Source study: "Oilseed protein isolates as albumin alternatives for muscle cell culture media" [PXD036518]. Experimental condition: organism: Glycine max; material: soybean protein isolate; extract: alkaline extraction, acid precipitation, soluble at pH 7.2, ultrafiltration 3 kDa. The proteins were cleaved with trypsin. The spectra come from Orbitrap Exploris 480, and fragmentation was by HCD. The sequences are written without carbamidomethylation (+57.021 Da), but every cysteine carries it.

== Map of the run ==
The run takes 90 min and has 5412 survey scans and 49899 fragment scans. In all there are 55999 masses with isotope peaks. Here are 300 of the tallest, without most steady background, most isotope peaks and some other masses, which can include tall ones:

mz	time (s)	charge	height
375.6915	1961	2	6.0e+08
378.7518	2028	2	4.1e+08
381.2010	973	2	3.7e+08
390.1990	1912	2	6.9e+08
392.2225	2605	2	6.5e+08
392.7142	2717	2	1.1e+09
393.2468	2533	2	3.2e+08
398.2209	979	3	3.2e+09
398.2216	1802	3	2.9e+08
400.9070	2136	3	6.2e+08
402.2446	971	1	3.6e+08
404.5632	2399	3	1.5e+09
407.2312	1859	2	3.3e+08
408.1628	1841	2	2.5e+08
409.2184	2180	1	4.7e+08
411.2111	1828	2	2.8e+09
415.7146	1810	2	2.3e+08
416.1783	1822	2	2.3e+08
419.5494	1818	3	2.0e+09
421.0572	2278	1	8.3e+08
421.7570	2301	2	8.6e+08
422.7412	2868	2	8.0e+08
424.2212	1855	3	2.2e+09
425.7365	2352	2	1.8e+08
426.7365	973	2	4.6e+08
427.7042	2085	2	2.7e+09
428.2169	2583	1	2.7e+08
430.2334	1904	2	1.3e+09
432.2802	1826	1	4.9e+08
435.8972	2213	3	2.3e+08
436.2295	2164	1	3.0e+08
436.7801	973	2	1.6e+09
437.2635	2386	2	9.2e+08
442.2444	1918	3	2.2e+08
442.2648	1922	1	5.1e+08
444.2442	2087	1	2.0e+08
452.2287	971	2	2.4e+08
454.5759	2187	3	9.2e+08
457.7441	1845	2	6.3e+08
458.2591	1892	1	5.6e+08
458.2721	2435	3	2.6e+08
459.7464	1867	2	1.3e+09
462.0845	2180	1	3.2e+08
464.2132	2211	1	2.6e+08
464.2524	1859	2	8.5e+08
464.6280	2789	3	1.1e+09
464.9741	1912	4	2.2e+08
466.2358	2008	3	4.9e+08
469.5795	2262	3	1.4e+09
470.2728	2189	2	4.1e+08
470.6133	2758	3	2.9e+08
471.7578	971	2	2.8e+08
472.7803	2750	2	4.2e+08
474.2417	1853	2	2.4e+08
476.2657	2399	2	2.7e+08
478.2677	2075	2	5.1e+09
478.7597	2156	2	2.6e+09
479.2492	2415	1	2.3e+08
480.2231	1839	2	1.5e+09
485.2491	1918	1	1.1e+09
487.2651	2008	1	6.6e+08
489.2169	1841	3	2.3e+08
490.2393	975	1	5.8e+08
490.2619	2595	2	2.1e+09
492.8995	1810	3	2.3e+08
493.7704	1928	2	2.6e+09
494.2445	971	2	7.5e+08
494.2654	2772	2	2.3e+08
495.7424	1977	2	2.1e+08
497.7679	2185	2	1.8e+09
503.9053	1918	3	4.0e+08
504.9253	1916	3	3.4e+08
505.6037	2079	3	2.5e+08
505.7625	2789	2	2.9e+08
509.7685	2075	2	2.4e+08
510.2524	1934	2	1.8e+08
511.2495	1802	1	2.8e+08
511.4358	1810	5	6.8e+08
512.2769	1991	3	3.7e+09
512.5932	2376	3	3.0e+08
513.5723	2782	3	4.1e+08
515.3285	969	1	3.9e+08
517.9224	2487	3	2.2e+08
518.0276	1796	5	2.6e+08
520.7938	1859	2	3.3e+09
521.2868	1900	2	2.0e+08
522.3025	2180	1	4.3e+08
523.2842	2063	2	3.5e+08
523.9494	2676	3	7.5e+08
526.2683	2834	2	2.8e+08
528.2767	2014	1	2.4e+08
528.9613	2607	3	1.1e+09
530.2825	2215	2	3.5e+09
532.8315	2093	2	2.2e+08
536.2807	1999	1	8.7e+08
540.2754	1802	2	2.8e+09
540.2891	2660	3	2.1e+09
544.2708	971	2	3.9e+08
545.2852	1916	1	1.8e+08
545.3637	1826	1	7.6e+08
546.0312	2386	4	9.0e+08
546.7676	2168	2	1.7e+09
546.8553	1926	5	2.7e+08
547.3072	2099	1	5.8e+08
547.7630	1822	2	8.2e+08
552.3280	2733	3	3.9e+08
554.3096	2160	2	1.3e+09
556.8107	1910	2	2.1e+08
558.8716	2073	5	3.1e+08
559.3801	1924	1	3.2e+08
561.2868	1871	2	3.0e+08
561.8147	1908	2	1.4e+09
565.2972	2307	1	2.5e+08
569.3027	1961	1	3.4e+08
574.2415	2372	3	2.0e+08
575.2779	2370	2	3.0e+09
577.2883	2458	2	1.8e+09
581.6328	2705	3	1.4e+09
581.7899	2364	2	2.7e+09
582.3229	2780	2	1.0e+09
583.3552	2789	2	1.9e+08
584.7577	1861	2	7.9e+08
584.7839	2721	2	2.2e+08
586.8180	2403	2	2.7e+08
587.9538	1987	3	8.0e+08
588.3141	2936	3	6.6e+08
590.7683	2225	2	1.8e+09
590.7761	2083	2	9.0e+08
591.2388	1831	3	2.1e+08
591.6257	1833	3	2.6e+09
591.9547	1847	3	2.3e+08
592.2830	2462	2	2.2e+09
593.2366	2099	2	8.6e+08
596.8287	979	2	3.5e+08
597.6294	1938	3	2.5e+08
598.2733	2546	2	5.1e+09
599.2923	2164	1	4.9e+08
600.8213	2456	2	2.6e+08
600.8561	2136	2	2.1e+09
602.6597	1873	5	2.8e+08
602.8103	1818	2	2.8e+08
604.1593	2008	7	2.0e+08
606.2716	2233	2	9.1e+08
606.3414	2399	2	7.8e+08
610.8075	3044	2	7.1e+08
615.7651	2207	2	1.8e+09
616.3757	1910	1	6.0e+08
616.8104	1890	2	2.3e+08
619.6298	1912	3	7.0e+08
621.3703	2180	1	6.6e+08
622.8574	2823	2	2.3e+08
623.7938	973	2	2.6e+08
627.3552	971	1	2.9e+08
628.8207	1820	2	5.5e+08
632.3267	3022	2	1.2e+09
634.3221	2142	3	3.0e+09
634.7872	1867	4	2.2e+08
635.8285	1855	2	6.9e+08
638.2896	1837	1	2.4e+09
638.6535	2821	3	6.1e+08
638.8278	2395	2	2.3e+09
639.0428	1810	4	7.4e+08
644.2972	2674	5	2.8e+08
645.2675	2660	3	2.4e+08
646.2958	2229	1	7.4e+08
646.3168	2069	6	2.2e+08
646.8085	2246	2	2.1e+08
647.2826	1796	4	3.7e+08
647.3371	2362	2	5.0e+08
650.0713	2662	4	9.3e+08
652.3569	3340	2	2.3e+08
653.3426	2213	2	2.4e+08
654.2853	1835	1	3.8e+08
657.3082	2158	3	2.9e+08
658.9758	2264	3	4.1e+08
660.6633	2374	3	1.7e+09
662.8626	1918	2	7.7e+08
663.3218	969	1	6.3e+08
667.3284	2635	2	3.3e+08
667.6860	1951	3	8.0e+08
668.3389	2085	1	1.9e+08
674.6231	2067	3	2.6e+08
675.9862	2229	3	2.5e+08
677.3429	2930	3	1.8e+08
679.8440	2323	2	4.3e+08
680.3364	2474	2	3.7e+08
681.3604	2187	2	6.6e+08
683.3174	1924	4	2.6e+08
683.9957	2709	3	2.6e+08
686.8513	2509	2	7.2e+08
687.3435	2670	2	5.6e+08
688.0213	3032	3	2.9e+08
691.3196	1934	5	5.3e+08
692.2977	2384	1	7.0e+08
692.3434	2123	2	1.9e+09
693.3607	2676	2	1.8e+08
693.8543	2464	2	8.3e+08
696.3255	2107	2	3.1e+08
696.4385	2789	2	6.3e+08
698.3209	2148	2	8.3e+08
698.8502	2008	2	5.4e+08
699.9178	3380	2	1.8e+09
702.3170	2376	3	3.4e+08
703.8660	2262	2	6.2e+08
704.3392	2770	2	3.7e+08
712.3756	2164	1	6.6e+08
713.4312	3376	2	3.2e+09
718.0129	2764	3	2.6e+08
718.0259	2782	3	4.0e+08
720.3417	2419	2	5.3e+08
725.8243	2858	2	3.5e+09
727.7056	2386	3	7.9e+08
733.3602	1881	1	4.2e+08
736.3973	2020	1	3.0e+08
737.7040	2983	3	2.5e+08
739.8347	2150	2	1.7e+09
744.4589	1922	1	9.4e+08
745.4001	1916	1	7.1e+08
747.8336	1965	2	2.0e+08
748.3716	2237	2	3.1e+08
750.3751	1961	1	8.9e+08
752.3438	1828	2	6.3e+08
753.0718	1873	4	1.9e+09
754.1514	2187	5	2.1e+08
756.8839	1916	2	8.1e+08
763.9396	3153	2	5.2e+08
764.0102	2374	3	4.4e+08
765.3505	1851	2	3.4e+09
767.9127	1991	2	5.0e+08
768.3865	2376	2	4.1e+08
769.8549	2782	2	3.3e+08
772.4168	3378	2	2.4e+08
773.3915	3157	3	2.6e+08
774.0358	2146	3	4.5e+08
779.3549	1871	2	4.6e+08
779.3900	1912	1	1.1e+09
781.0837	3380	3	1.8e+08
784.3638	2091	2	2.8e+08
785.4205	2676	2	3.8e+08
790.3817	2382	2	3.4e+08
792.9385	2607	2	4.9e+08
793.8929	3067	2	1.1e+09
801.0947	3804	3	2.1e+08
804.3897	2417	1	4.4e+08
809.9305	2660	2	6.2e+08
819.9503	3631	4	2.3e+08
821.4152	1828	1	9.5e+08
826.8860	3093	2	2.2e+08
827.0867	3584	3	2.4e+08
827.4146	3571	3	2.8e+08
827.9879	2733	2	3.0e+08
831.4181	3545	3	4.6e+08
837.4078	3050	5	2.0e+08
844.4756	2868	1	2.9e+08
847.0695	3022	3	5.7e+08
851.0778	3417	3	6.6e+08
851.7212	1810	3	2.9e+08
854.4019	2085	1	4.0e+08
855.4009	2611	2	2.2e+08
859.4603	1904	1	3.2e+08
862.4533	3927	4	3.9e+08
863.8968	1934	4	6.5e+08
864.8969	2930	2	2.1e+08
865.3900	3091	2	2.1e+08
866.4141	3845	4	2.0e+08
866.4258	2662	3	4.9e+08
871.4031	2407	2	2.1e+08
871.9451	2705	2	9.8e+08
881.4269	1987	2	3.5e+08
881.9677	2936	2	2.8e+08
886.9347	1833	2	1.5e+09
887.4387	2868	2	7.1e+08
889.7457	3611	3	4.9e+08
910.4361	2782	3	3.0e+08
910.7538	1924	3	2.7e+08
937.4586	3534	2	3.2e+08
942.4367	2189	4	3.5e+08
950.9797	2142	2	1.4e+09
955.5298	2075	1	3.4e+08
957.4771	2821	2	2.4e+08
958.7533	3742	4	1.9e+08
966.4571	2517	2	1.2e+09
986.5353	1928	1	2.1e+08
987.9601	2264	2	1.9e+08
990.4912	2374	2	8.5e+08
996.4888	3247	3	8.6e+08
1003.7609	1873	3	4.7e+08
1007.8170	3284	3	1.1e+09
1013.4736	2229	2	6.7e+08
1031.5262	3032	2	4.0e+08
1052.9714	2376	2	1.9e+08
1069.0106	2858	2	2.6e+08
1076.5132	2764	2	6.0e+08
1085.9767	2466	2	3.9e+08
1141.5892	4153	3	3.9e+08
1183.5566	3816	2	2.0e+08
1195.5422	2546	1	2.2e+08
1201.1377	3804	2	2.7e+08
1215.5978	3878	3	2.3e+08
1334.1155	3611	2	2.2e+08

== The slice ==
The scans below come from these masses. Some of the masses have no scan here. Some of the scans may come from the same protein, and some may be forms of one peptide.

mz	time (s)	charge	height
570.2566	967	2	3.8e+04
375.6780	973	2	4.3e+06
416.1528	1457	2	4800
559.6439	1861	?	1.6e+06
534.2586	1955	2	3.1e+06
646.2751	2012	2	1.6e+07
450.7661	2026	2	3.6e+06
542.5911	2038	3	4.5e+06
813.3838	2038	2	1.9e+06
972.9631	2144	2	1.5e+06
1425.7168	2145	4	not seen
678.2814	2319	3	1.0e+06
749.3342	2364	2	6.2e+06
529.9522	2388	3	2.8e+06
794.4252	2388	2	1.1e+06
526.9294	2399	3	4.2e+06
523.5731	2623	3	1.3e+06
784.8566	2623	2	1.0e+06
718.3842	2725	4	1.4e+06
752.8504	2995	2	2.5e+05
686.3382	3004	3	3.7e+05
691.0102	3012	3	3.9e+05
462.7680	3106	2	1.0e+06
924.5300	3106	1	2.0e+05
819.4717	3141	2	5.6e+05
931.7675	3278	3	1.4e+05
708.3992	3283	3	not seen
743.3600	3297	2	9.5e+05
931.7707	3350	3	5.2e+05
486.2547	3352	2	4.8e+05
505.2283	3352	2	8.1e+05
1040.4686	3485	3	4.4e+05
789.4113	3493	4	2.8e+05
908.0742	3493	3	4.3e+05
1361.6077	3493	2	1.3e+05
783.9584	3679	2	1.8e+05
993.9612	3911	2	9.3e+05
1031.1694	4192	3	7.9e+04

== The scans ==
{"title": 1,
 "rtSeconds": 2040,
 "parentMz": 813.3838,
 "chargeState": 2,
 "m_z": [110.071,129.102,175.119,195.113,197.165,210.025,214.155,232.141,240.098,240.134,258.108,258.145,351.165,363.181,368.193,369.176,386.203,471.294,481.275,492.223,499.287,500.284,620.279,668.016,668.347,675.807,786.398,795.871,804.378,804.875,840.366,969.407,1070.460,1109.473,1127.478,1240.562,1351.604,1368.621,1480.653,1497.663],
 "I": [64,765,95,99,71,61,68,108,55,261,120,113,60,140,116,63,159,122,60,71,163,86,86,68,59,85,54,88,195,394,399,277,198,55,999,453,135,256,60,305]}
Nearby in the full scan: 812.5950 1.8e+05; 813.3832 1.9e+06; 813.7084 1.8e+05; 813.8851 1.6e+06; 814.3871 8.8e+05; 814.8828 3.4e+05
Possible peptides:
* KEQLGTEGYQEMGR (70%)
* KEQIGTEGYQEMGR (30%)
Annotated peaks, assuming the first:
| m/z | ion |
|---|---|
| 175.119 | y_1 |
| 232.141 | y_2 |
| 240.098 | internal-EQ-18 |
| 240.134 | b_2-18 |
| 258.108 | internal-EQ |
| 258.145 | b_2 |
| 363.181 | y_3 |
| 368.193 | b_3-18 |
| 369.176 | b_3-17 |
| 386.203 | b_3 |
| 471.294 | a_4 |
| 481.275 | b_4-18 |
| 492.223 | y_4 |
| 499.287 | b_4 |
| 620.279 | y_5 |
| 675.807 | y_12-18^2 |
| 786.398 | b_7 |
| 804.378 | precursor-18^2 |
| 804.875 | precursor-17^2 |
| 840.366 | y_7 |
| 969.407 | y_8 |
| 1070.460 | y_9 |
| 1109.473 | y_10-18 |
| 1127.478 | y_10 |
| 1240.562 | y_11 |
| 1351.604 | y_12-17 |
| 1368.621 | y_12 |
| 1497.663 | y_13 |

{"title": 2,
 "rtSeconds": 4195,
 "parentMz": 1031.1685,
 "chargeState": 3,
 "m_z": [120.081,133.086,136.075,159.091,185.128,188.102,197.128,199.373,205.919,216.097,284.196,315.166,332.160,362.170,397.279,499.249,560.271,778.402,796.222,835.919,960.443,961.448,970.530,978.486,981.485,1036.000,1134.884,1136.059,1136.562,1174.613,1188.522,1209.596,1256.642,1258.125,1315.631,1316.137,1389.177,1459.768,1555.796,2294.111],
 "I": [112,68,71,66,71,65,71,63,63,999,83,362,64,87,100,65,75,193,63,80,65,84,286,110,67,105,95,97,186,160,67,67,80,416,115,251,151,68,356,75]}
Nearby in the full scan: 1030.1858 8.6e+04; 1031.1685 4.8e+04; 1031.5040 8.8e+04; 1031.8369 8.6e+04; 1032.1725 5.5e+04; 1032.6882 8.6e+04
Possible peptides:
* TNVFDPFSLDVWDPFHGFPGTTALSAPR (90%)
Annotated peaks:
| m/z | ion |
|---|---|
| 120.081 | imm F |
| 159.091 | imm W |
| 185.128 | internal-AL |
| 188.102 | a_2 |
| 216.097 | b_2 |
| 315.166 | b_3 |
| 332.160 | internal-PFS |
| 362.170 | internal-VFD |
| 560.271 | internal-PFSLD |
| 778.402 | y_15^2 |
| 835.919 | y_16^2 |
| 970.530 | y_10 |
| 978.486 | y_18^2 |
| 1036.000 | y_19^2 |
| 1136.059 | y_21^2 |
| 1136.562 | y_21^2 isotope |
| 1174.613 | y_12 |
| 1209.596 | y_22^2 |
| 1258.125 | y_23^2 |
| 1315.631 | y_24^2 |
| 1316.137 | y_24^2 isotope |
| 1389.177 | y_25^2 |
| 1555.796 | y_15 |

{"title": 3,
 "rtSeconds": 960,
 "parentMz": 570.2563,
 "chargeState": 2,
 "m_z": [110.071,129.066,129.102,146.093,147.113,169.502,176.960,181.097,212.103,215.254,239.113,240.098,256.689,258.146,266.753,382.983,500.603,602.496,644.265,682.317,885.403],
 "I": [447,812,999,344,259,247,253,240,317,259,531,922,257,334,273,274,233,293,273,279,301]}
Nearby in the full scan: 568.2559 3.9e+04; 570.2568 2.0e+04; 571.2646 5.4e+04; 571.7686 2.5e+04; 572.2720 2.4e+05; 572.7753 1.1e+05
Possible peptides: unknown

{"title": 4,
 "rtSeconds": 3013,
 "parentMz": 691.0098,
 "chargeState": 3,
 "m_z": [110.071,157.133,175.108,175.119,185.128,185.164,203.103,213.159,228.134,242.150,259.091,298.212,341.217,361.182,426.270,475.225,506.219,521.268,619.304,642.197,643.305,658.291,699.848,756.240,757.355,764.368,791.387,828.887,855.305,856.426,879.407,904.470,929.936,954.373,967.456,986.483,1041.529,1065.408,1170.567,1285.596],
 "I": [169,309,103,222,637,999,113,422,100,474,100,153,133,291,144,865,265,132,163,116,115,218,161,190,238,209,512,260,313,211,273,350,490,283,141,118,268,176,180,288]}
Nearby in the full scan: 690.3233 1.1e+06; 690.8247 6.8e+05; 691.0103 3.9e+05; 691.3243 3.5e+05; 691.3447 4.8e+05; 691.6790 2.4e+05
Possible peptides:
* VLTTEEIDEHLTAISERD (99%)
Annotated peaks:
| m/z | ion |
|---|---|
| 110.071 | imm H |
| 157.133 | internal-AI-28 |
| 175.108 | internal-TT-28 |
| 185.128 | internal-AI |
| 185.164 | a_2 |
| 203.103 | internal-TT |
| 213.159 | b_2 |
| 259.091 | internal-EE |
| 506.219 | y_4 |
| 521.268 | y_9^2 |
| 619.304 | y_5 |
| 643.305 | y_11^2 |
| 699.848 | y_12^2 |
| 764.368 | y_13^2 |
| 791.387 | y_7 |
| 828.887 | y_14^2 |
| 879.407 | y_15^2 |
| 904.470 | y_8 |
| 929.936 | y_16^2 |
| 986.483 | y_17^2 |
| 1041.529 | y_9 |
| 1170.567 | y_10 |
| 1285.596 | y_11 |

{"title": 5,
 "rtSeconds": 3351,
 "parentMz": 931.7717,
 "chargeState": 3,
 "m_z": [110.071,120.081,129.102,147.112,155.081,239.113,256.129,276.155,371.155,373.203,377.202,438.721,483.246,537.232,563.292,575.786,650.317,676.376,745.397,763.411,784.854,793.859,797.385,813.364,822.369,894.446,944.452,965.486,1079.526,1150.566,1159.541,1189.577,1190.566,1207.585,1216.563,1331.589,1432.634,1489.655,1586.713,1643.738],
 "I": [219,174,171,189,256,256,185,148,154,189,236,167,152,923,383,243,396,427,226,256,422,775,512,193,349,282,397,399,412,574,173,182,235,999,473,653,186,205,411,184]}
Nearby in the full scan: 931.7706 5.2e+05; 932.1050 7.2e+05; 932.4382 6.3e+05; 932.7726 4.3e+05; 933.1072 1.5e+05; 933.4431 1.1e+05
Possible peptides:
* HTGPGILSMANAGPGTN[Deamidated]GSQFFICTEK (99%)
Annotated peaks:
| m/z | ion |
|---|---|
| 110.071 | imm H |
| 120.081 | imm F |
| 129.102 | y_1-18 |
| 147.112 | y_1 |
| 155.081 | internal-GP |
| 239.113 | b_2 |
| 256.129 | internal-TGP |
| 276.155 | y_2 |
| 371.155 | internal-PGTN[Deamidated] |
| 373.203 | b_8-18^2 |
| 377.202 | y_3 |
| 438.721 | b_9-18^2 |
| 483.246 | b_10^2 |
| 537.232 | y_4 |
| 563.292 | b_6 |
| 575.786 | b_12^2 |
| 650.317 | y_5 |
| 676.376 | b_7 |
| 745.397 | b_8-18 |
| 763.411 | b_8 |
| 784.854 | y_14-18^2 |
| 793.859 | y_14^2 |
| 797.385 | y_6 |
| 813.364 | y_15-18^2 |
| 822.369 | y_15^2 |
| 894.446 | b_9 |
| 944.452 | y_7 |
| 965.486 | b_10 |
| 1079.526 | b_11 |
| 1150.566 | b_12 |
| 1159.541 | y_9 |
| 1189.577 | b_13-18 |
| 1190.566 | b_13-17 |
| 1207.585 | b_13 |
| 1216.563 | y_10 |
| 1331.589 | y_11 |
| 1432.634 | y_12 |
| 1489.655 | y_13 |
| 1586.713 | y_14 |
| 1643.738 | y_15 |

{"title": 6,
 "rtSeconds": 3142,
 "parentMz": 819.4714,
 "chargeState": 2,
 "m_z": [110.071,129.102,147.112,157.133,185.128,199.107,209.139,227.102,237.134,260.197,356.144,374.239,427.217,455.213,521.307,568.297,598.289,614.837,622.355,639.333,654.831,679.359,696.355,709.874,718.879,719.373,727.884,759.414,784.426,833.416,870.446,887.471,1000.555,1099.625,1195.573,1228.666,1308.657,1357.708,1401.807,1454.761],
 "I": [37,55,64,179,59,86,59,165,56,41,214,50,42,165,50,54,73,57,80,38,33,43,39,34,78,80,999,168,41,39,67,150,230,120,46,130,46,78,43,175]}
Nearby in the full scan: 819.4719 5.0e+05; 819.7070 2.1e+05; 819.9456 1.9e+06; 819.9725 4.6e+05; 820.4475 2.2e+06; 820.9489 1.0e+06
Possible peptides:
* HVVFGQVIEGLNVVK (60%)
Annotated peaks:
| m/z | ion |
|---|---|
| 110.071 | imm H |
| 129.102 | y_1-18 |
| 147.112 | y_1 |
| 209.139 | a_2 |
| 237.134 | b_2 |
| 1401.807 | y_13 |

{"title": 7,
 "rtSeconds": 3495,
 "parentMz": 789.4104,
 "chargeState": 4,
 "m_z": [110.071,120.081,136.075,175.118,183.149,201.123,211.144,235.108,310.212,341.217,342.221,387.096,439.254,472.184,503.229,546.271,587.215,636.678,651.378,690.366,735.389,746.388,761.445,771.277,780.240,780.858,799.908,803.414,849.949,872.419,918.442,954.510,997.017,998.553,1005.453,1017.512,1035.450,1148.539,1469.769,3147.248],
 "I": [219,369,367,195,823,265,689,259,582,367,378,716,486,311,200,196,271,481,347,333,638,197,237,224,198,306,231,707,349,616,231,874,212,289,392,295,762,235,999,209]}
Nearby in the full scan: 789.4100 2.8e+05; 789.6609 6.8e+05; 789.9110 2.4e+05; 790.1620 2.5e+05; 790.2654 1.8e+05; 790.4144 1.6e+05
Possible peptides:
* YAVICQENGLVPIVEPEILVDGPHDIHK (90%)
Annotated peaks:
| m/z | ion |
|---|---|
| 110.071 | imm H |
| 136.075 | imm Y |
| 183.149 | internal-PI-28 |
| 211.144 | internal-PI |
| 235.108 | b_2 |
| 310.212 | internal-LVP |
| 439.254 | internal-PIVE |
| 636.678 | y_17^3 |
| 735.389 | y_13^2 |
| 746.388 | y_6 |
| 799.908 | y_14^2 |
| 803.414 | y_7 |
| 918.442 | y_8 |
| 954.510 | y_17^2 |
| 1017.512 | y_9 |
| 1035.450 | b_9 |
| 1148.539 | b_10 |
| 1469.769 | y_13 |

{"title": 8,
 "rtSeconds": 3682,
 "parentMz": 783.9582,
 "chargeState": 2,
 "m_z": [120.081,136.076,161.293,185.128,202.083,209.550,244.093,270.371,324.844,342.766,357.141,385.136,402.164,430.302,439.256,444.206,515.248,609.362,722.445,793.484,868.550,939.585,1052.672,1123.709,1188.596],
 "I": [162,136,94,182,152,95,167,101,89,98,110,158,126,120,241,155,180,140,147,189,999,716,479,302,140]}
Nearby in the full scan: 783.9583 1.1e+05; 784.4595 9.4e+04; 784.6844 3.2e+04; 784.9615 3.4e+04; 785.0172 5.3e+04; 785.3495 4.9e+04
Possible peptides:
* LSNEALAPLVEVALK (90%)
Annotated peaks:
| m/z | ion |
|---|---|
| 185.128 | internal-AL |
| 202.083 | internal-SN |
| 244.093 | internal-NE |
| 402.164 | internal-SNEA |
| 430.302 | y_4 |
| 439.256 | internal-PLVE |
| 444.206 | b_4 |
| 515.248 | b_5 |
| 609.362 | internal-PLVEVA |
| 868.550 | y_8 |
| 939.585 | y_9 |
| 1052.672 | y_10 |
| 1123.709 | y_11 |

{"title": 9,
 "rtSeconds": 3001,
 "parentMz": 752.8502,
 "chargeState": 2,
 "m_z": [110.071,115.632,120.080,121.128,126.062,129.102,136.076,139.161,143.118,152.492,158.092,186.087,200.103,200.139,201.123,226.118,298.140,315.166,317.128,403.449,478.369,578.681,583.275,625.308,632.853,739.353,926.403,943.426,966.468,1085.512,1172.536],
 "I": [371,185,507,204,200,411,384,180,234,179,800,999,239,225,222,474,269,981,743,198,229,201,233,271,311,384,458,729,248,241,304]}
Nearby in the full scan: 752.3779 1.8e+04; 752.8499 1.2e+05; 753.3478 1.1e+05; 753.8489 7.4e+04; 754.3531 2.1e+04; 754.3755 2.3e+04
Possible peptides: none found

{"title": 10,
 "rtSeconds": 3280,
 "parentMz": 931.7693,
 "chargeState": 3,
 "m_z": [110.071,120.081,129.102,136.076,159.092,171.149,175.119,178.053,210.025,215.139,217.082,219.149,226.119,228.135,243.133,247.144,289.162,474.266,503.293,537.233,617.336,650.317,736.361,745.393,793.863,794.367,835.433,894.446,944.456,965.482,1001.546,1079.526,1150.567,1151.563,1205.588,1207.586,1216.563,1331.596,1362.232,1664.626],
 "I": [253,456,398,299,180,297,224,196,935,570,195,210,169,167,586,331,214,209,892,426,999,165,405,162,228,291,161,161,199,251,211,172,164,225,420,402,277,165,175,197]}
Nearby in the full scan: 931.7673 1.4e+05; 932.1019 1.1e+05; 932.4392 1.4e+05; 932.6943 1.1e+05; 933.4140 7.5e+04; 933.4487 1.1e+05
The same precursor as scan 5. Shared peaks include that scan's b_12, b_13, y_4, y_5, y_7, y_10, y_11 and y_14^2.
Possible peptides:
* HTGPGILSMANAGPGTN[Deamidated]GSQFFICTEK (90%)
Annotated peaks:
| m/z | ion |
|---|---|
| 110.071 | imm H |
| 120.081 | imm F |
| 129.102 | y_1-18 |
| 226.119 | internal-AGP |
| 537.233 | y_4 |
| 650.317 | y_5 |
| 745.393 | b_8-18 |
| 793.863 | y_14^2 |
| 794.367 | y_14^2 isotope |
| 894.446 | b_9 |
| 944.456 | y_7 |
| 965.482 | b_10 |
| 1079.526 | b_11 |
| 1150.567 | b_12 |
| 1151.563 | b_12 isotope |
| 1207.586 | b_13 |
| 1216.563 | y_10 |
| 1331.596 | y_11 |

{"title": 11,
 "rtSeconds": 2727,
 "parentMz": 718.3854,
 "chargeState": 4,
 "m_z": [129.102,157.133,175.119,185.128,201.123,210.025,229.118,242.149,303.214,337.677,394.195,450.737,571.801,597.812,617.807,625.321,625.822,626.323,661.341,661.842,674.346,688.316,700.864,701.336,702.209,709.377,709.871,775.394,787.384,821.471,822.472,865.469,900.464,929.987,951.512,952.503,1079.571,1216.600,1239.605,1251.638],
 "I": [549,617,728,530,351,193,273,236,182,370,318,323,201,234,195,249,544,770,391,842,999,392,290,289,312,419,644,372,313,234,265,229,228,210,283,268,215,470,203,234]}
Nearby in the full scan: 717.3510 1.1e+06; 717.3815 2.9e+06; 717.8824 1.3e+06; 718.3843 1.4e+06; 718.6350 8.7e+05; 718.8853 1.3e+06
Possible peptides:
* ALNDHHVLLEGTLLKPNMVTPGSQSAK (90%)
Annotated peaks:
| m/z | ion |
|---|---|
| 129.102 | y_1-18 |
| 157.133 | a_2 |
| 185.128 | b_2 |
| 201.123 | y_2-17 |
| 337.677 | y_7^2 |
| 394.195 | b_7^2 |
| 450.737 | b_8^2 |
| 571.801 | b_10^2 |
| 674.346 | y_7 |
| 688.316 | b_6 |
| 775.394 | y_8 |
| 787.384 | b_7 |
| 900.464 | b_8 |
| 1216.600 | y_12 |

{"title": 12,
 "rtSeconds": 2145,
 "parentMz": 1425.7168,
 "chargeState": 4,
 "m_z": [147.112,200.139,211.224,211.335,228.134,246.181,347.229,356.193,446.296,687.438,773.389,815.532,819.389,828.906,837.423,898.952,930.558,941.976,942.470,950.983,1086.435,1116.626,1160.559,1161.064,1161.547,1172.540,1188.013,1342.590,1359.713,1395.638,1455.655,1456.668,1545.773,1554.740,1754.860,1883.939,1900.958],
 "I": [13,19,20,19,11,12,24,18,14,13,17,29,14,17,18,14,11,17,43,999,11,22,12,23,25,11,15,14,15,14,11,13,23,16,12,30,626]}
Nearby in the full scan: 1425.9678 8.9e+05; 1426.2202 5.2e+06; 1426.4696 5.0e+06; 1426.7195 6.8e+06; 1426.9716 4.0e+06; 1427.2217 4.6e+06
Possible peptides: no peptide assigned

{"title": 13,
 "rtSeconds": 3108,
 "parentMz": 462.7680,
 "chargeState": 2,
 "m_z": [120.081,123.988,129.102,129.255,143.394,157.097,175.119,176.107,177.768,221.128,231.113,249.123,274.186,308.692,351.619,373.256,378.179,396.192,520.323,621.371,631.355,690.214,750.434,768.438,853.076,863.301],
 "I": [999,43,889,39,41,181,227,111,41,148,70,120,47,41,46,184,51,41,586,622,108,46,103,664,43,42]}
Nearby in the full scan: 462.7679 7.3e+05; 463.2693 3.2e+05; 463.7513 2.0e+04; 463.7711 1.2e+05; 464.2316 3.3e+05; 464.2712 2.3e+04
Possible peptides:
* GVFTFVVR (99%)
Annotated peaks:
| m/z | ion |
|---|---|
| 120.081 | imm F |
| 129.102 | a_2 |
| 157.097 | b_2 |
| 175.119 | y_1 |
| 221.128 | internal-FT-28 |
| 231.113 | internal-FT-18 |
| 249.123 | internal-FT |
| 274.186 | y_2 |
| 373.256 | y_3 |
| 378.179 | internal-FTF-18 |
| 396.192 | internal-FTF |
| 520.323 | y_4 |
| 621.371 | y_5 |
| 750.434 | y_6-18 |
| 768.438 | y_6 |

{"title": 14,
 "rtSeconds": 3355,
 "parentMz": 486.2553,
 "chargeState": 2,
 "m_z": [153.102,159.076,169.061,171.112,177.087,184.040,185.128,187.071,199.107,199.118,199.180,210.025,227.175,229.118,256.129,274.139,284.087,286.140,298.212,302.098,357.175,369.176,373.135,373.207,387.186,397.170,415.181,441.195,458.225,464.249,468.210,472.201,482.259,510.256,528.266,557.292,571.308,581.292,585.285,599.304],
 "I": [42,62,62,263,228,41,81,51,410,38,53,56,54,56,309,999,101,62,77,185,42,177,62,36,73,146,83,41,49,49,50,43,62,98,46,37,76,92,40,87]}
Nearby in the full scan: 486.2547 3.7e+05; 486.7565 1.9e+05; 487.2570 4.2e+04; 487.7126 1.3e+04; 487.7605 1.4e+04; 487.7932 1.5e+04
Possible peptides:
* TTAVPEPEK (80%)
Annotated peaks:
| m/z | ion |
|---|---|
| 256.129 | b_3-18 |
| 274.139 | b_3 |
| 373.207 | b_4 |
| 571.308 | a_6 |
| 581.292 | b_6-18 |
| 599.304 | b_6 |

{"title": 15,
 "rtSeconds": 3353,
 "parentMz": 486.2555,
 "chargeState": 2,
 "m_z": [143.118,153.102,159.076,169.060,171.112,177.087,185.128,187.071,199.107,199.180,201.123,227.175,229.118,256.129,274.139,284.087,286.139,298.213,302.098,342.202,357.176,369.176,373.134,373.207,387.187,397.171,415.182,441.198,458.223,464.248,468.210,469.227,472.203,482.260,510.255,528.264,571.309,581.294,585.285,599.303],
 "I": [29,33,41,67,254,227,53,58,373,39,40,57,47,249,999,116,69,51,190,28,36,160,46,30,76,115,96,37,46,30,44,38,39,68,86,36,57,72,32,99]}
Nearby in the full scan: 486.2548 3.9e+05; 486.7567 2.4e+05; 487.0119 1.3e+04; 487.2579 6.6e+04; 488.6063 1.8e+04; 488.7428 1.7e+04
Possible peptides:
* TTAVPEPEK (80%)
Annotated peaks:
| m/z | ion |
|---|---|
| 256.129 | b_3-18 |
| 274.139 | b_3 |
| 373.207 | b_4 |
| 571.309 | a_6 |
| 581.294 | b_6-18 |
| 599.303 | b_6 |

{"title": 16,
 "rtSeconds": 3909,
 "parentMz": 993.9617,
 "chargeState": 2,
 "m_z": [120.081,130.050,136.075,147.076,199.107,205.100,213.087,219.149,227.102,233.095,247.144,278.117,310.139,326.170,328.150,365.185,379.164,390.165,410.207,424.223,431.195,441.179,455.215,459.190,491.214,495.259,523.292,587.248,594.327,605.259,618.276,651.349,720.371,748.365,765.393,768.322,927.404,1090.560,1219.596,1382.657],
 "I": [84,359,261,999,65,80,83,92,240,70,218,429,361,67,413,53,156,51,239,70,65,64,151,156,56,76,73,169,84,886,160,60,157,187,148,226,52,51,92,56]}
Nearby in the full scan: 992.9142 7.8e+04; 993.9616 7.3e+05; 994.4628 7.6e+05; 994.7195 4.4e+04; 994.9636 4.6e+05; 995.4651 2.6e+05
Possible peptides: unassigned

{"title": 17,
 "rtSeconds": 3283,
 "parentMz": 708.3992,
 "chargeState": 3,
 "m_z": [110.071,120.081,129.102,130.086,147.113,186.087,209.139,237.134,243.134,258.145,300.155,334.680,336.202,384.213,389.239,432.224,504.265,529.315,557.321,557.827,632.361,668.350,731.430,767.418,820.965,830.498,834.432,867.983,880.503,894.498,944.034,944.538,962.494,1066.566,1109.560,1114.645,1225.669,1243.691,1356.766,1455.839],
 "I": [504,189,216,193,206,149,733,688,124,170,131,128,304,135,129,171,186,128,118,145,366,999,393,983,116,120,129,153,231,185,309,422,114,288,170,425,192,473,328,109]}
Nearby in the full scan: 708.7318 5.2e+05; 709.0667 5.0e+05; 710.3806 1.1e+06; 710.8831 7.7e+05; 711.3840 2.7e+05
Possible peptides:
* HVVFGQVIEGLNVVKDIEK (99%)
Annotated peaks:
| m/z | ion |
|---|---|
| 110.071 | imm H |
| 120.081 | imm F |
| 129.102 | y_1-18 |
| 130.086 | y_1-17 |
| 147.113 | y_1 |
| 186.087 | internal-GQ |
| 209.139 | a_2 |
| 237.134 | b_2 |
| 243.134 | internal-IE |
| 258.145 | y_2-18 |
| 300.155 | internal-IEG |
| 334.680 | b_6^2 |
| 336.202 | b_3 |
| 384.213 | b_7^2 |
| 389.239 | y_3 |
| 432.224 | internal-VFGQ |
| 504.265 | y_4 |
| 529.315 | y_9^2 |
| 557.827 | y_10^2 |
| 632.361 | y_5 |
| 668.350 | b_6 |
| 731.430 | y_6 |
| 767.418 | b_7 |
| 820.965 | y_15^2 |
| 830.498 | y_7 |
| 867.983 | b_16^2 |
| 880.503 | b_8 |
| 894.498 | y_16^2 |
| 944.034 | y_17^2 |
| 944.538 | y_8 |
| 1066.566 | b_10 |
| 1114.645 | y_10 |
| 1225.669 | y_11-18 |
| 1243.691 | y_11 |
| 1356.766 | y_12 |
| 1455.839 | y_13 |

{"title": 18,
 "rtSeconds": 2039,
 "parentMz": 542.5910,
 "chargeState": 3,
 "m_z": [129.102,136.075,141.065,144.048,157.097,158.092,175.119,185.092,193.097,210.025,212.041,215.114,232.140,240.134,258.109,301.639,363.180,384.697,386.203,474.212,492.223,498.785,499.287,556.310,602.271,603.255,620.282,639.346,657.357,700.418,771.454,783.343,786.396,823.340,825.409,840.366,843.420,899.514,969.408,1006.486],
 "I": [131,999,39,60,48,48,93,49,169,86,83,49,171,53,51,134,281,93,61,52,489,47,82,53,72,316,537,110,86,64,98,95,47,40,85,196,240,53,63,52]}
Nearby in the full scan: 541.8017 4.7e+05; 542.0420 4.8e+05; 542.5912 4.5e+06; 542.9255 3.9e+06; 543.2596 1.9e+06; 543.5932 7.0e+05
Possible peptides:
* KEQLGTEGYQEMGR (70%)
* KEQIGTEGYQEMGR (30%)
Annotated peaks, assuming the first:
| m/z | ion |
|---|---|
| 136.075 | imm Y |
| 158.092 | y_1-17 |
| 175.119 | y_1 |
| 185.092 | b_3-17^2 |
| 215.114 | y_2-17 |
| 232.140 | y_2 |
| 240.134 | b_2-18 |
| 258.109 | internal-EQ |
| 301.639 | y_5-18^2 |
| 363.180 | y_3 |
| 384.697 | b_7-18^2 |
| 386.203 | b_3 |
| 474.212 | y_4-18 |
| 492.223 | y_4 |
| 499.287 | b_4 |
| 556.310 | b_5 |
| 602.271 | y_5-18 |
| 603.255 | y_5-17 |
| 620.282 | y_5 |
| 639.346 | b_6-18 |
| 657.357 | b_6 |
| 783.343 | y_6 |
| 786.396 | b_7 |
| 823.340 | y_7-17 |
| 825.409 | b_8-18 |
| 840.366 | y_7 |
| 843.420 | b_8 |
| 969.408 | y_8 |
| 1006.486 | b_9 |

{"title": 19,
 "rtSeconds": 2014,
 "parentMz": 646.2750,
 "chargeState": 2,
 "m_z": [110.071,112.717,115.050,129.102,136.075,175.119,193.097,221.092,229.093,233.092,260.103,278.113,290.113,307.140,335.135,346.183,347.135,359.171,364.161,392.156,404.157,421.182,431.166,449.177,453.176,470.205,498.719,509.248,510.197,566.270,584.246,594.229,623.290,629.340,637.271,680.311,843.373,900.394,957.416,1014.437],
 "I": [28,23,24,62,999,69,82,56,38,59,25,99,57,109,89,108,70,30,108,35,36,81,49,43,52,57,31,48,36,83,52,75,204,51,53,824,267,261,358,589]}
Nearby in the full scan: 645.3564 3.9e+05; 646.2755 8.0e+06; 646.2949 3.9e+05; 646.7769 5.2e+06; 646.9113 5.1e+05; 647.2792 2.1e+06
Possible peptides:
* GGYGGGYGGGYGGGR (99%)
Annotated peaks:
| m/z | ion |
|---|---|
| 115.050 | b_2 |
| 136.075 | imm Y |
| 175.119 | y_1 |
| 193.097 | internal-GY-28 |
| 221.092 | internal-GY |
| 260.103 | b_3-18 |
| 278.113 | b_3 |
| 307.140 | a_4 |
| 335.135 | b_4 |
| 346.183 | y_4 |
| 364.161 | a_5 |
| 392.156 | b_5 |
| 421.182 | a_6 |
| 431.166 | b_6-18 |
| 449.177 | b_6 |
| 509.248 | y_5 |
| 566.270 | y_6 |
| 594.229 | b_7-18 |
| 623.290 | y_7 |
| 637.271 | precursor-18^2 |
| 680.311 | y_8 |
| 843.373 | y_9 |
| 900.394 | y_10 |
| 957.416 | y_11 |
| 1014.437 | y_12 |

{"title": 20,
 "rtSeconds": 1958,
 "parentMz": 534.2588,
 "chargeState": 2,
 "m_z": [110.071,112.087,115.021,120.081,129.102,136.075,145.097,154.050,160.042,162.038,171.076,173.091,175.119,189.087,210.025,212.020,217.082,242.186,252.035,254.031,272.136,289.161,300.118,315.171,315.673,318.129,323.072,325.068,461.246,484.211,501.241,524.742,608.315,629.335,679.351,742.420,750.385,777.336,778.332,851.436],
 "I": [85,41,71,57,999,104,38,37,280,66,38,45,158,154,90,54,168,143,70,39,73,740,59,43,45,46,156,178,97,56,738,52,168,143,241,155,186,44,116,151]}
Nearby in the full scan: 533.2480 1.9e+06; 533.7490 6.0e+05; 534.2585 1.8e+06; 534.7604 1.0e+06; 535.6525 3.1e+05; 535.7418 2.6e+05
Possible peptides:
* SETAAFANTR (99%)
Annotated peaks:
| m/z | ion |
|---|---|
| 112.087 | imm R-17 |
| 120.081 | imm F |
| 175.119 | y_1 |
| 189.087 | a_2 |
| 217.082 | b_2 |
| 300.118 | b_3-18 |
| 318.129 | b_3 |
| 461.246 | y_4 |
| 608.315 | y_5 |
| 679.351 | y_6 |
| 750.385 | y_7 |
| 851.436 | y_8 |

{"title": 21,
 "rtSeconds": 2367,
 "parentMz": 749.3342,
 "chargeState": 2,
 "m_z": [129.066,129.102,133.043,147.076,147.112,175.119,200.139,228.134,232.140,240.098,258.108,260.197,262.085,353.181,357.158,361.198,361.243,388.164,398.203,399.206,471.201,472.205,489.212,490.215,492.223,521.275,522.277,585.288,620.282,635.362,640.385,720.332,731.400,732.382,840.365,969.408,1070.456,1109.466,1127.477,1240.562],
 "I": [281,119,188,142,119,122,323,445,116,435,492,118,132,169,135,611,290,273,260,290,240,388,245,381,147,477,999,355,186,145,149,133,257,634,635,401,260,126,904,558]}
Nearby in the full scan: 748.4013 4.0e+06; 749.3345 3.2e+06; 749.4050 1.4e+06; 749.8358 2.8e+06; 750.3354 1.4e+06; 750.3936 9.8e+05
Possible peptides:
* EQLGTEGYQEMGR (70%)
* EQIGTEGYQEMGR (30%)
Annotated peaks, assuming the first:
| m/z | ion |
|---|---|
| 175.119 | y_1 |
| 232.140 | y_2 |
| 240.098 | b_2-18 |
| 258.108 | b_2 |
| 353.181 | b_3-18 |
| 492.223 | y_4 |
| 620.282 | y_5 |
| 840.365 | y_7 |
| 969.408 | y_8 |
| 1070.456 | y_9 |
| 1109.466 | y_10-18 |
| 1127.477 | y_10 |
| 1240.562 | y_11 |

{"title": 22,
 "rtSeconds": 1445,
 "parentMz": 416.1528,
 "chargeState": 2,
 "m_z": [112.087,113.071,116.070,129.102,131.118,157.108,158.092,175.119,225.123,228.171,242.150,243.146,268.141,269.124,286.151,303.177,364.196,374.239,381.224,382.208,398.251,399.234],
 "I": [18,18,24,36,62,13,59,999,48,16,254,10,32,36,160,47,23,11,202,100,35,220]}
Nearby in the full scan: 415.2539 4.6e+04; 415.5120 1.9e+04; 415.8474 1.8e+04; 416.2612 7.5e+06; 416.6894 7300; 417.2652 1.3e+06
Possible peptides: unknown

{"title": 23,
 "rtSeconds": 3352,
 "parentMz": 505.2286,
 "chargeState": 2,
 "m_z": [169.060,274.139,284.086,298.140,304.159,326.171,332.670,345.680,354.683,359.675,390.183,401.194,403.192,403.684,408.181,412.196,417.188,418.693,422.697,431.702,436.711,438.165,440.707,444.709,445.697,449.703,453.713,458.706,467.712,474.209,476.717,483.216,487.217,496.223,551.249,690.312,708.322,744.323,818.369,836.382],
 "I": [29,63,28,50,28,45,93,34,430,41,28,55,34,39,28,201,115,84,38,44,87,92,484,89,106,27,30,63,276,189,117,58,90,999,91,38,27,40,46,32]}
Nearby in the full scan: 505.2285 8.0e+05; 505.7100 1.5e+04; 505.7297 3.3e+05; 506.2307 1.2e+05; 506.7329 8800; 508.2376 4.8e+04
Possible peptides: no reliable match

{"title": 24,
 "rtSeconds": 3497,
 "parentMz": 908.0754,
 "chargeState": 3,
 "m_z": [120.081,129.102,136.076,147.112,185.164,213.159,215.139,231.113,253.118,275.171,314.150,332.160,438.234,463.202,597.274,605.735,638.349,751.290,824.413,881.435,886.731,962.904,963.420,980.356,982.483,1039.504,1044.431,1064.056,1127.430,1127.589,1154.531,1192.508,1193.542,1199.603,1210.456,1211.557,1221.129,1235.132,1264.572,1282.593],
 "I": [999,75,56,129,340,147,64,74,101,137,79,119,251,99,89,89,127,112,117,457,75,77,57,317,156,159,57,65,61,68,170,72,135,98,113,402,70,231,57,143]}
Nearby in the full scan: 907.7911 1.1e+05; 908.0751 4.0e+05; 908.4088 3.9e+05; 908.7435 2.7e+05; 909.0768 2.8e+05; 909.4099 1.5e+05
Possible peptides:
* VIPSFMCQGGDFTAGN[Deamidated]GTGGESIYGAK (99%)
Annotated peaks:
| m/z | ion |
|---|---|
| 120.081 | imm F |
| 129.102 | y_1-18 |
| 136.076 | imm Y |
| 147.112 | y_1 |
| 185.164 | a_2 |
| 213.159 | b_2 |
| 275.171 | y_3 |
| 314.150 | internal-PSF-18 |
| 332.160 | internal-PSF |
| 438.234 | y_4 |
| 463.202 | internal-PSFM |
| 597.274 | y_13-18^2 |
| 638.349 | y_6 |
| 751.290 | internal-PSFMCQ |
| 824.413 | y_8 |
| 881.435 | y_9 |
| 982.483 | y_10 |
| 1039.504 | y_11 |
| 1154.531 | y_12 |
| 1192.508 | b_11 |
| 1193.542 | y_13-18 |
| 1211.557 | y_13 |
| 1264.572 | y_14-18 |
| 1282.593 | y_14 |

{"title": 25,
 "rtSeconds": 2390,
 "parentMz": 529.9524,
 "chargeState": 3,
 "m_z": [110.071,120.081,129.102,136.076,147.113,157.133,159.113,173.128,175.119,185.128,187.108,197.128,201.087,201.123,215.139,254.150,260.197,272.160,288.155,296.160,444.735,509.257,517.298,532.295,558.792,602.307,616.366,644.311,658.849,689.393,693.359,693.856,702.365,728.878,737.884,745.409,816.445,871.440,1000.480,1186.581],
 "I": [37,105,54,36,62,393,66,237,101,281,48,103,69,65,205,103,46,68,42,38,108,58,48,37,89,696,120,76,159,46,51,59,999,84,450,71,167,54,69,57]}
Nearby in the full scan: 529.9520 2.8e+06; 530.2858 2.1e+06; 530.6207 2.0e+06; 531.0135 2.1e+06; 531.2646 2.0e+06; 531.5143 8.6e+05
Possible peptides:
* LASISVENIESNRR (99%)
Annotated peaks:
| m/z | ion |
|---|---|
| 157.133 | a_2 |
| 159.113 | internal-SV-28 |
| 173.128 | internal-SI-28 |
| 175.119 | y_1 |
| 185.128 | b_2 |
| 187.108 | internal-SV |
| 201.123 | internal-SI |
| 254.150 | b_3-18 |
| 272.160 | b_3 |
| 288.155 | internal-SIS |
| 444.735 | y_7^2 |
| 509.257 | y_8^2 |
| 532.295 | y_4 |
| 558.792 | y_9^2 |
| 602.307 | y_10^2 |
| 644.311 | y_5-17 |
| 658.849 | y_11^2 |
| 693.359 | y_12-18^2 |
| 693.856 | y_12-17^2 |
| 702.365 | y_12^2 |
| 728.878 | y_13-18^2 |
| 737.884 | y_13^2 |
| 871.440 | y_7-17 |
| 1000.480 | y_8-17 |
| 1186.581 | y_10-17 |

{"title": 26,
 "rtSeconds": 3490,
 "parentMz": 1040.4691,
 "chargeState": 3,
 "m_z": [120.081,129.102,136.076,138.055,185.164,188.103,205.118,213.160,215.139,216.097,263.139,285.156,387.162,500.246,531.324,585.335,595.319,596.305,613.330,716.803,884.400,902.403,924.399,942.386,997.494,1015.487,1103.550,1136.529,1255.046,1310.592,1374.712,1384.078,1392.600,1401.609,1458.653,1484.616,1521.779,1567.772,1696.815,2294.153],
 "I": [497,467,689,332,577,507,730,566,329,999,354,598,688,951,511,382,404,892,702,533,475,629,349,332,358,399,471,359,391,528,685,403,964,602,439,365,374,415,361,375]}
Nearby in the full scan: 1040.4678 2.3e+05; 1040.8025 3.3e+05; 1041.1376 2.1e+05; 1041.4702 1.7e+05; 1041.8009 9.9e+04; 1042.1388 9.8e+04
Possible peptides: no confident match

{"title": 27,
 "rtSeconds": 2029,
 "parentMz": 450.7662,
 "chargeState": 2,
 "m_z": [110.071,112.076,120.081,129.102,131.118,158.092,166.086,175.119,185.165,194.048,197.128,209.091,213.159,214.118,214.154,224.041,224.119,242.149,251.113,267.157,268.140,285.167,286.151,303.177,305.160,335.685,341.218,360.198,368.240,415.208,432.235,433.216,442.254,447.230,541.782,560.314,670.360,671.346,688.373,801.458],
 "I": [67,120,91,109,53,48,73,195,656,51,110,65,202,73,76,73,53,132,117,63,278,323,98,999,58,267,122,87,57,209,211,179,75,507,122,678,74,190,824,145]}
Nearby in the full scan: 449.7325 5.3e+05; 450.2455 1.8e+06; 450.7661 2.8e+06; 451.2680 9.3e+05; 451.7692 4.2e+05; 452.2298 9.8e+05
Possible peptides:
* VLQISGQR (99%)
Annotated peaks:
| m/z | ion |
|---|---|
| 158.092 | y_1-17 |
| 175.119 | y_1 |
| 185.165 | a_2 |
| 213.159 | b_2 |
| 214.154 | internal-LQ-28 |
| 224.119 | y_4^2 |
| 242.149 | internal-LQ |
| 285.167 | y_2-18 |
| 286.151 | y_2-17 |
| 303.177 | y_2 |
| 335.685 | y_6-18^2 |
| 341.218 | b_3 |
| 360.198 | y_3 |
| 442.254 | precursor-17^2 |
| 447.230 | y_4 |
| 560.314 | y_5 |
| 670.360 | y_6-18 |
| 671.346 | y_6-17 |
| 688.373 | y_6 |
| 801.458 | y_7 |

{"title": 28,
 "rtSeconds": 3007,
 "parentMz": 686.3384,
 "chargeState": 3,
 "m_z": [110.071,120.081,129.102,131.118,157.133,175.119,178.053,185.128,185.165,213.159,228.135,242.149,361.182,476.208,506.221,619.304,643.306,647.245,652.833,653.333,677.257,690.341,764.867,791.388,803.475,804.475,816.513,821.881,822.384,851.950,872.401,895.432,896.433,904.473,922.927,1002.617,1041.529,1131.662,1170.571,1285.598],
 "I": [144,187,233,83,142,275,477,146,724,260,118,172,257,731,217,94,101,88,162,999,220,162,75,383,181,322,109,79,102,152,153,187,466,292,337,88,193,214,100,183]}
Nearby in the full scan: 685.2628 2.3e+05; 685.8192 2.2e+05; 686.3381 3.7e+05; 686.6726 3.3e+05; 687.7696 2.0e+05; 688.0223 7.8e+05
Possible peptides:
* VLTTDEIDEHLTAISERD (99%)
Annotated peaks:
| m/z | ion |
|---|---|
| 110.071 | imm H |
| 185.165 | a_2 |
| 213.159 | b_2 |
| 506.221 | y_4 |
| 619.304 | y_5 |
| 643.306 | y_11^2 |
| 690.341 | y_6 |
| 791.388 | y_7 |
| 821.881 | y_14^2 |
| 822.384 | y_14^2 isotope |
| 872.401 | y_15^2 |
| 904.473 | y_8 |
| 922.927 | y_16^2 |
| 1041.529 | y_9 |
| 1170.571 | y_10 |
| 1285.598 | y_11 |

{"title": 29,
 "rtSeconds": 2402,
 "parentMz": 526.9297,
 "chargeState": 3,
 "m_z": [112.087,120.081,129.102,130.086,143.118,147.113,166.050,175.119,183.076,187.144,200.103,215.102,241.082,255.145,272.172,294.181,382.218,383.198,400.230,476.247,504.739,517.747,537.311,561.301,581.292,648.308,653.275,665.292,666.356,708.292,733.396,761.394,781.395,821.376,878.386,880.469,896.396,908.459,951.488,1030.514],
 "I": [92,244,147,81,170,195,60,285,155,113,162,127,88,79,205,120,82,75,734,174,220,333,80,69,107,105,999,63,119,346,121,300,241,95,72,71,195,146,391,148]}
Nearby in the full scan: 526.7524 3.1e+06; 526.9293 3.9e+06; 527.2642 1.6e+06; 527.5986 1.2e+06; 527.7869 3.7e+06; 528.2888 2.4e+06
Possible peptides:
* AQEEGIGIDESKFR (99%)
Annotated peaks:
| m/z | ion |
|---|---|
| 112.087 | imm R-17 |
| 120.081 | imm F |
| 175.119 | y_1 |
| 183.076 | b_2-17 |
| 200.103 | b_2 |
| 476.247 | y_8^2 |
| 537.311 | y_4 |
| 561.301 | y_10^2 |
| 666.356 | y_5 |
| 896.396 | b_9-17 |
| 951.488 | y_8 |

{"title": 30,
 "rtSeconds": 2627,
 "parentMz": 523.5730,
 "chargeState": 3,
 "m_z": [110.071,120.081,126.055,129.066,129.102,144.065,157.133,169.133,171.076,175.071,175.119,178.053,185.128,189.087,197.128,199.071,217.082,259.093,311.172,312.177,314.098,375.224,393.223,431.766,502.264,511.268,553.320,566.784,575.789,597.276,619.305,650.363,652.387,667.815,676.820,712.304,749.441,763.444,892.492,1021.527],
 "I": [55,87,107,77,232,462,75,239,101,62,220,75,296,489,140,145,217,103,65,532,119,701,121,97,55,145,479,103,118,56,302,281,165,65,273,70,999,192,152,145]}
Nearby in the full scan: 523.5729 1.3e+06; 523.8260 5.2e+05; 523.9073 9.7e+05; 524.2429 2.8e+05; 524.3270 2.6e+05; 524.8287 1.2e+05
Possible peptides:
* DTDSEEELKEAFR (99%)
Annotated peaks:
| m/z | ion |
|---|---|
| 120.081 | imm F |
| 175.119 | y_1 |
| 189.087 | a_2 |
| 199.071 | b_2-18 |
| 217.082 | b_2 |
| 314.098 | b_3-18 |
| 393.223 | y_3 |
| 502.264 | y_8-18^2 |
| 511.268 | y_8^2 |
| 566.784 | y_9-18^2 |
| 575.789 | y_9^2 |
| 619.305 | y_10^2 |
| 650.363 | y_5 |
| 667.815 | y_11-18^2 |
| 676.820 | y_11^2 |
| 763.444 | y_6 |
| 892.492 | y_7 |
| 1021.527 | y_8 |

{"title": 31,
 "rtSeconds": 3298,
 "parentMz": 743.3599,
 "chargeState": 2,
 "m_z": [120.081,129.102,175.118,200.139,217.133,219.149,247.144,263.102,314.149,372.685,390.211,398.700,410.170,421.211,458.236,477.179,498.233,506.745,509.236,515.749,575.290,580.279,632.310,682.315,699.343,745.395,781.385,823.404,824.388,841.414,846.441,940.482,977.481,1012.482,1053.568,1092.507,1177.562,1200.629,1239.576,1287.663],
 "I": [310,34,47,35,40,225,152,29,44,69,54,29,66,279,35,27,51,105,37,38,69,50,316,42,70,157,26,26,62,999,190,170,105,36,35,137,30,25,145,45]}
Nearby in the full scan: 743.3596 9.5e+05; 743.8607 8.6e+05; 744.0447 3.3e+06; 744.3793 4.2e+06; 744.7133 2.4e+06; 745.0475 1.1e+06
Possible peptides:
* VFFDMTIGGQSAGR (99%)
Annotated peaks:
| m/z | ion |
|---|---|
| 120.081 | imm F |
| 175.118 | y_1 |
| 219.149 | a_2 |
| 247.144 | b_2 |
| 263.102 | internal-FD |
| 390.211 | y_4 |
| 410.170 | internal-FFD |
| 509.236 | b_4 |
| 575.290 | y_6 |
| 632.310 | y_7 |
| 745.395 | y_8 |
| 846.441 | y_9 |
| 977.481 | y_10 |
| 1092.507 | y_11 |
| 1239.576 | y_12 |

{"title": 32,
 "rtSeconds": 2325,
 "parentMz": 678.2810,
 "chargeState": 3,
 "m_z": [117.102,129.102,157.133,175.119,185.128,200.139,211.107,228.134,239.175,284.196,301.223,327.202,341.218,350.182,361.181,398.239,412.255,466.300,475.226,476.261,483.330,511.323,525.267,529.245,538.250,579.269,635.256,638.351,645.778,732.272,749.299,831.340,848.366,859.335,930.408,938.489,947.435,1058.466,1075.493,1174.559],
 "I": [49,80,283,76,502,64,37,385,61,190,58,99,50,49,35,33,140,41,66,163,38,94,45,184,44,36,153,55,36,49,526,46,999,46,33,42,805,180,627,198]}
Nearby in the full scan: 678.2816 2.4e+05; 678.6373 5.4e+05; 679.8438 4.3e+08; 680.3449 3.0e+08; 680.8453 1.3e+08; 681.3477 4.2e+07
Possible peptides: no confident match

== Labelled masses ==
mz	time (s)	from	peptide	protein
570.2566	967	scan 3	not assigned	-
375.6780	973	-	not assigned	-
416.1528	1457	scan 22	not assigned	-
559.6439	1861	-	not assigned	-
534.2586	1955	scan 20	SETAAFANTR	SHSP domain-containing protein (A0A0R0GA14)
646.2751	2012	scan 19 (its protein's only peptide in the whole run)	GGYGGGYGGGYGGGR	Glycine-rich protein (K7N0P4) (rests on one peptide)
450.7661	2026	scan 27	VLQISGQR	SHSP domain-containing protein (A0A0R0GA14)
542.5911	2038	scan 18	KEQLGTEGYQEMGR (I or L uncertain)	SLE2
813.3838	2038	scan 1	KEQLGTEGYQEMGR (I or L uncertain)	SLE2
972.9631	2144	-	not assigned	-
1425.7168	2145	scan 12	not assigned	-
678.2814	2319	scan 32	not assigned	-
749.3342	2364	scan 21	EQLGTEGYQEMGR (I or L uncertain)	SLE2
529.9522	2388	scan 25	LASISVENIESNRR	Fructose-bisphosphate aldolase (I1JH86)
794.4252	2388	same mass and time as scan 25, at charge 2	LASISVENIESNRR	Fructose-bisphosphate aldolase (I1JH86)
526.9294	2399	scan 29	AQEEGIGIDESKFR	SLE2
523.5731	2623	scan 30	DTDSEEELKEAFR	CAM-2
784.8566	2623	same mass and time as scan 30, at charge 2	DTDSEEELKEAFR	CAM-2
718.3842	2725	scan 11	ALNDHHVLLEGTLLKPNMVTPGSQSAK	Fructose-bisphosphate aldolase (I1JH86)
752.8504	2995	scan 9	not assigned	-
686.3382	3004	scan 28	VLTTDEIDEHLTAISERD	PAA1
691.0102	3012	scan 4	VLTTEEIDEHLTAISERD	a variant or close relative of PAA1
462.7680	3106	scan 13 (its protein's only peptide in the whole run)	GVFTFVVR	60S acidic ribosomal protein P3 (C6T463) (rests on one peptide)
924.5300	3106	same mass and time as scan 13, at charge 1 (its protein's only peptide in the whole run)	GVFTFVVR	60S acidic ribosomal protein P3 (C6T463) (rests on one peptide)
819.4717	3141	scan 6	HVVFGQVIEGLNVVK (uncertain)	Cyp1, if the peptide is right
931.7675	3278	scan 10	HTGPGILSMANAGPGTN[Deamidated]GSQFFICTEK	Cyp1
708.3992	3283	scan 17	HVVFGQVIEGLNVVKDIEK	Cyp1
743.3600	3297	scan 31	VFFDMTIGGQSAGR	Cyp1 (or a close relative)
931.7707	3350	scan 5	HTGPGILSMANAGPGTN[Deamidated]GSQFFICTEK	Cyp1
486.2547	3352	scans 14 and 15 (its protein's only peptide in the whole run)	TTAVPEPEK (uncertain)	Vacuolar sorting protein 39 (A0A1U8K3C3), if the peptide is right (rests on one peptide)
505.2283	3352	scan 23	not assigned	-
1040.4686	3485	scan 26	not assigned	-
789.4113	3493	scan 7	YAVICQENGLVPIVEPEILVDGPHDIHK	Fructose-bisphosphate aldolase (I1JH86)
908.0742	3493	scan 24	VIPSFMCQGGDFTAGN[Deamidated]GTGGESIYGAK	Cyp1
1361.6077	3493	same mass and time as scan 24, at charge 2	VIPSFMCQGGDFTAGN[Deamidated]GTGGESIYGAK	Cyp1
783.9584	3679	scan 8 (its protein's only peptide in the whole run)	LSNEALAPLVEVALK	phosphoglucomutase (alpha-D-glucose-1,6-bisphosphate-dependent) (I1K5M9) (rests on one peptide)
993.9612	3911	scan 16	not assigned	-
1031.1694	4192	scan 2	TNVFDPFSLDVWDPFHGFPGTTALSAPR	SHSP domain-containing protein (A0A0R0GA14)

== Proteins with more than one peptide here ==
- Scans 1, 18, 21 and 29: 3 peptides of Protein SLE2 (SLE2, I1JLC8). These scans cover residues 49-62 and 77-90 of its 105 residues.
- Scans 2, 20 and 27: 3 peptides of SHSP domain-containing protein (LOC100779969, A0A0R0GA14). These scans cover residues 14-51 and 85-92 of its 159 residues.
- Scans 4 and 28: 2 peptides of Proteasome subunit alpha type-6 (PAA1, O48551) or of its close relatives.
- Scans 5, 10, 17, 24 and 31: 4 peptides of Peptidyl-prolyl cis-trans isomerase 1 (Cyp1, Q8W171). These scans cover residues 6-19, 63-89, 99-125 and 133-151 of its 172 residues. 1 of the peptides could also come from a close relative. Scan 6 may belong here too.
- Scans 7, 11 and 25: 3 peptides of Fructose-bisphosphate aldolase (LOC100783089, I1JH86). These scans cover residues 40-53, 169-196 and 211-237 of its 358 residues.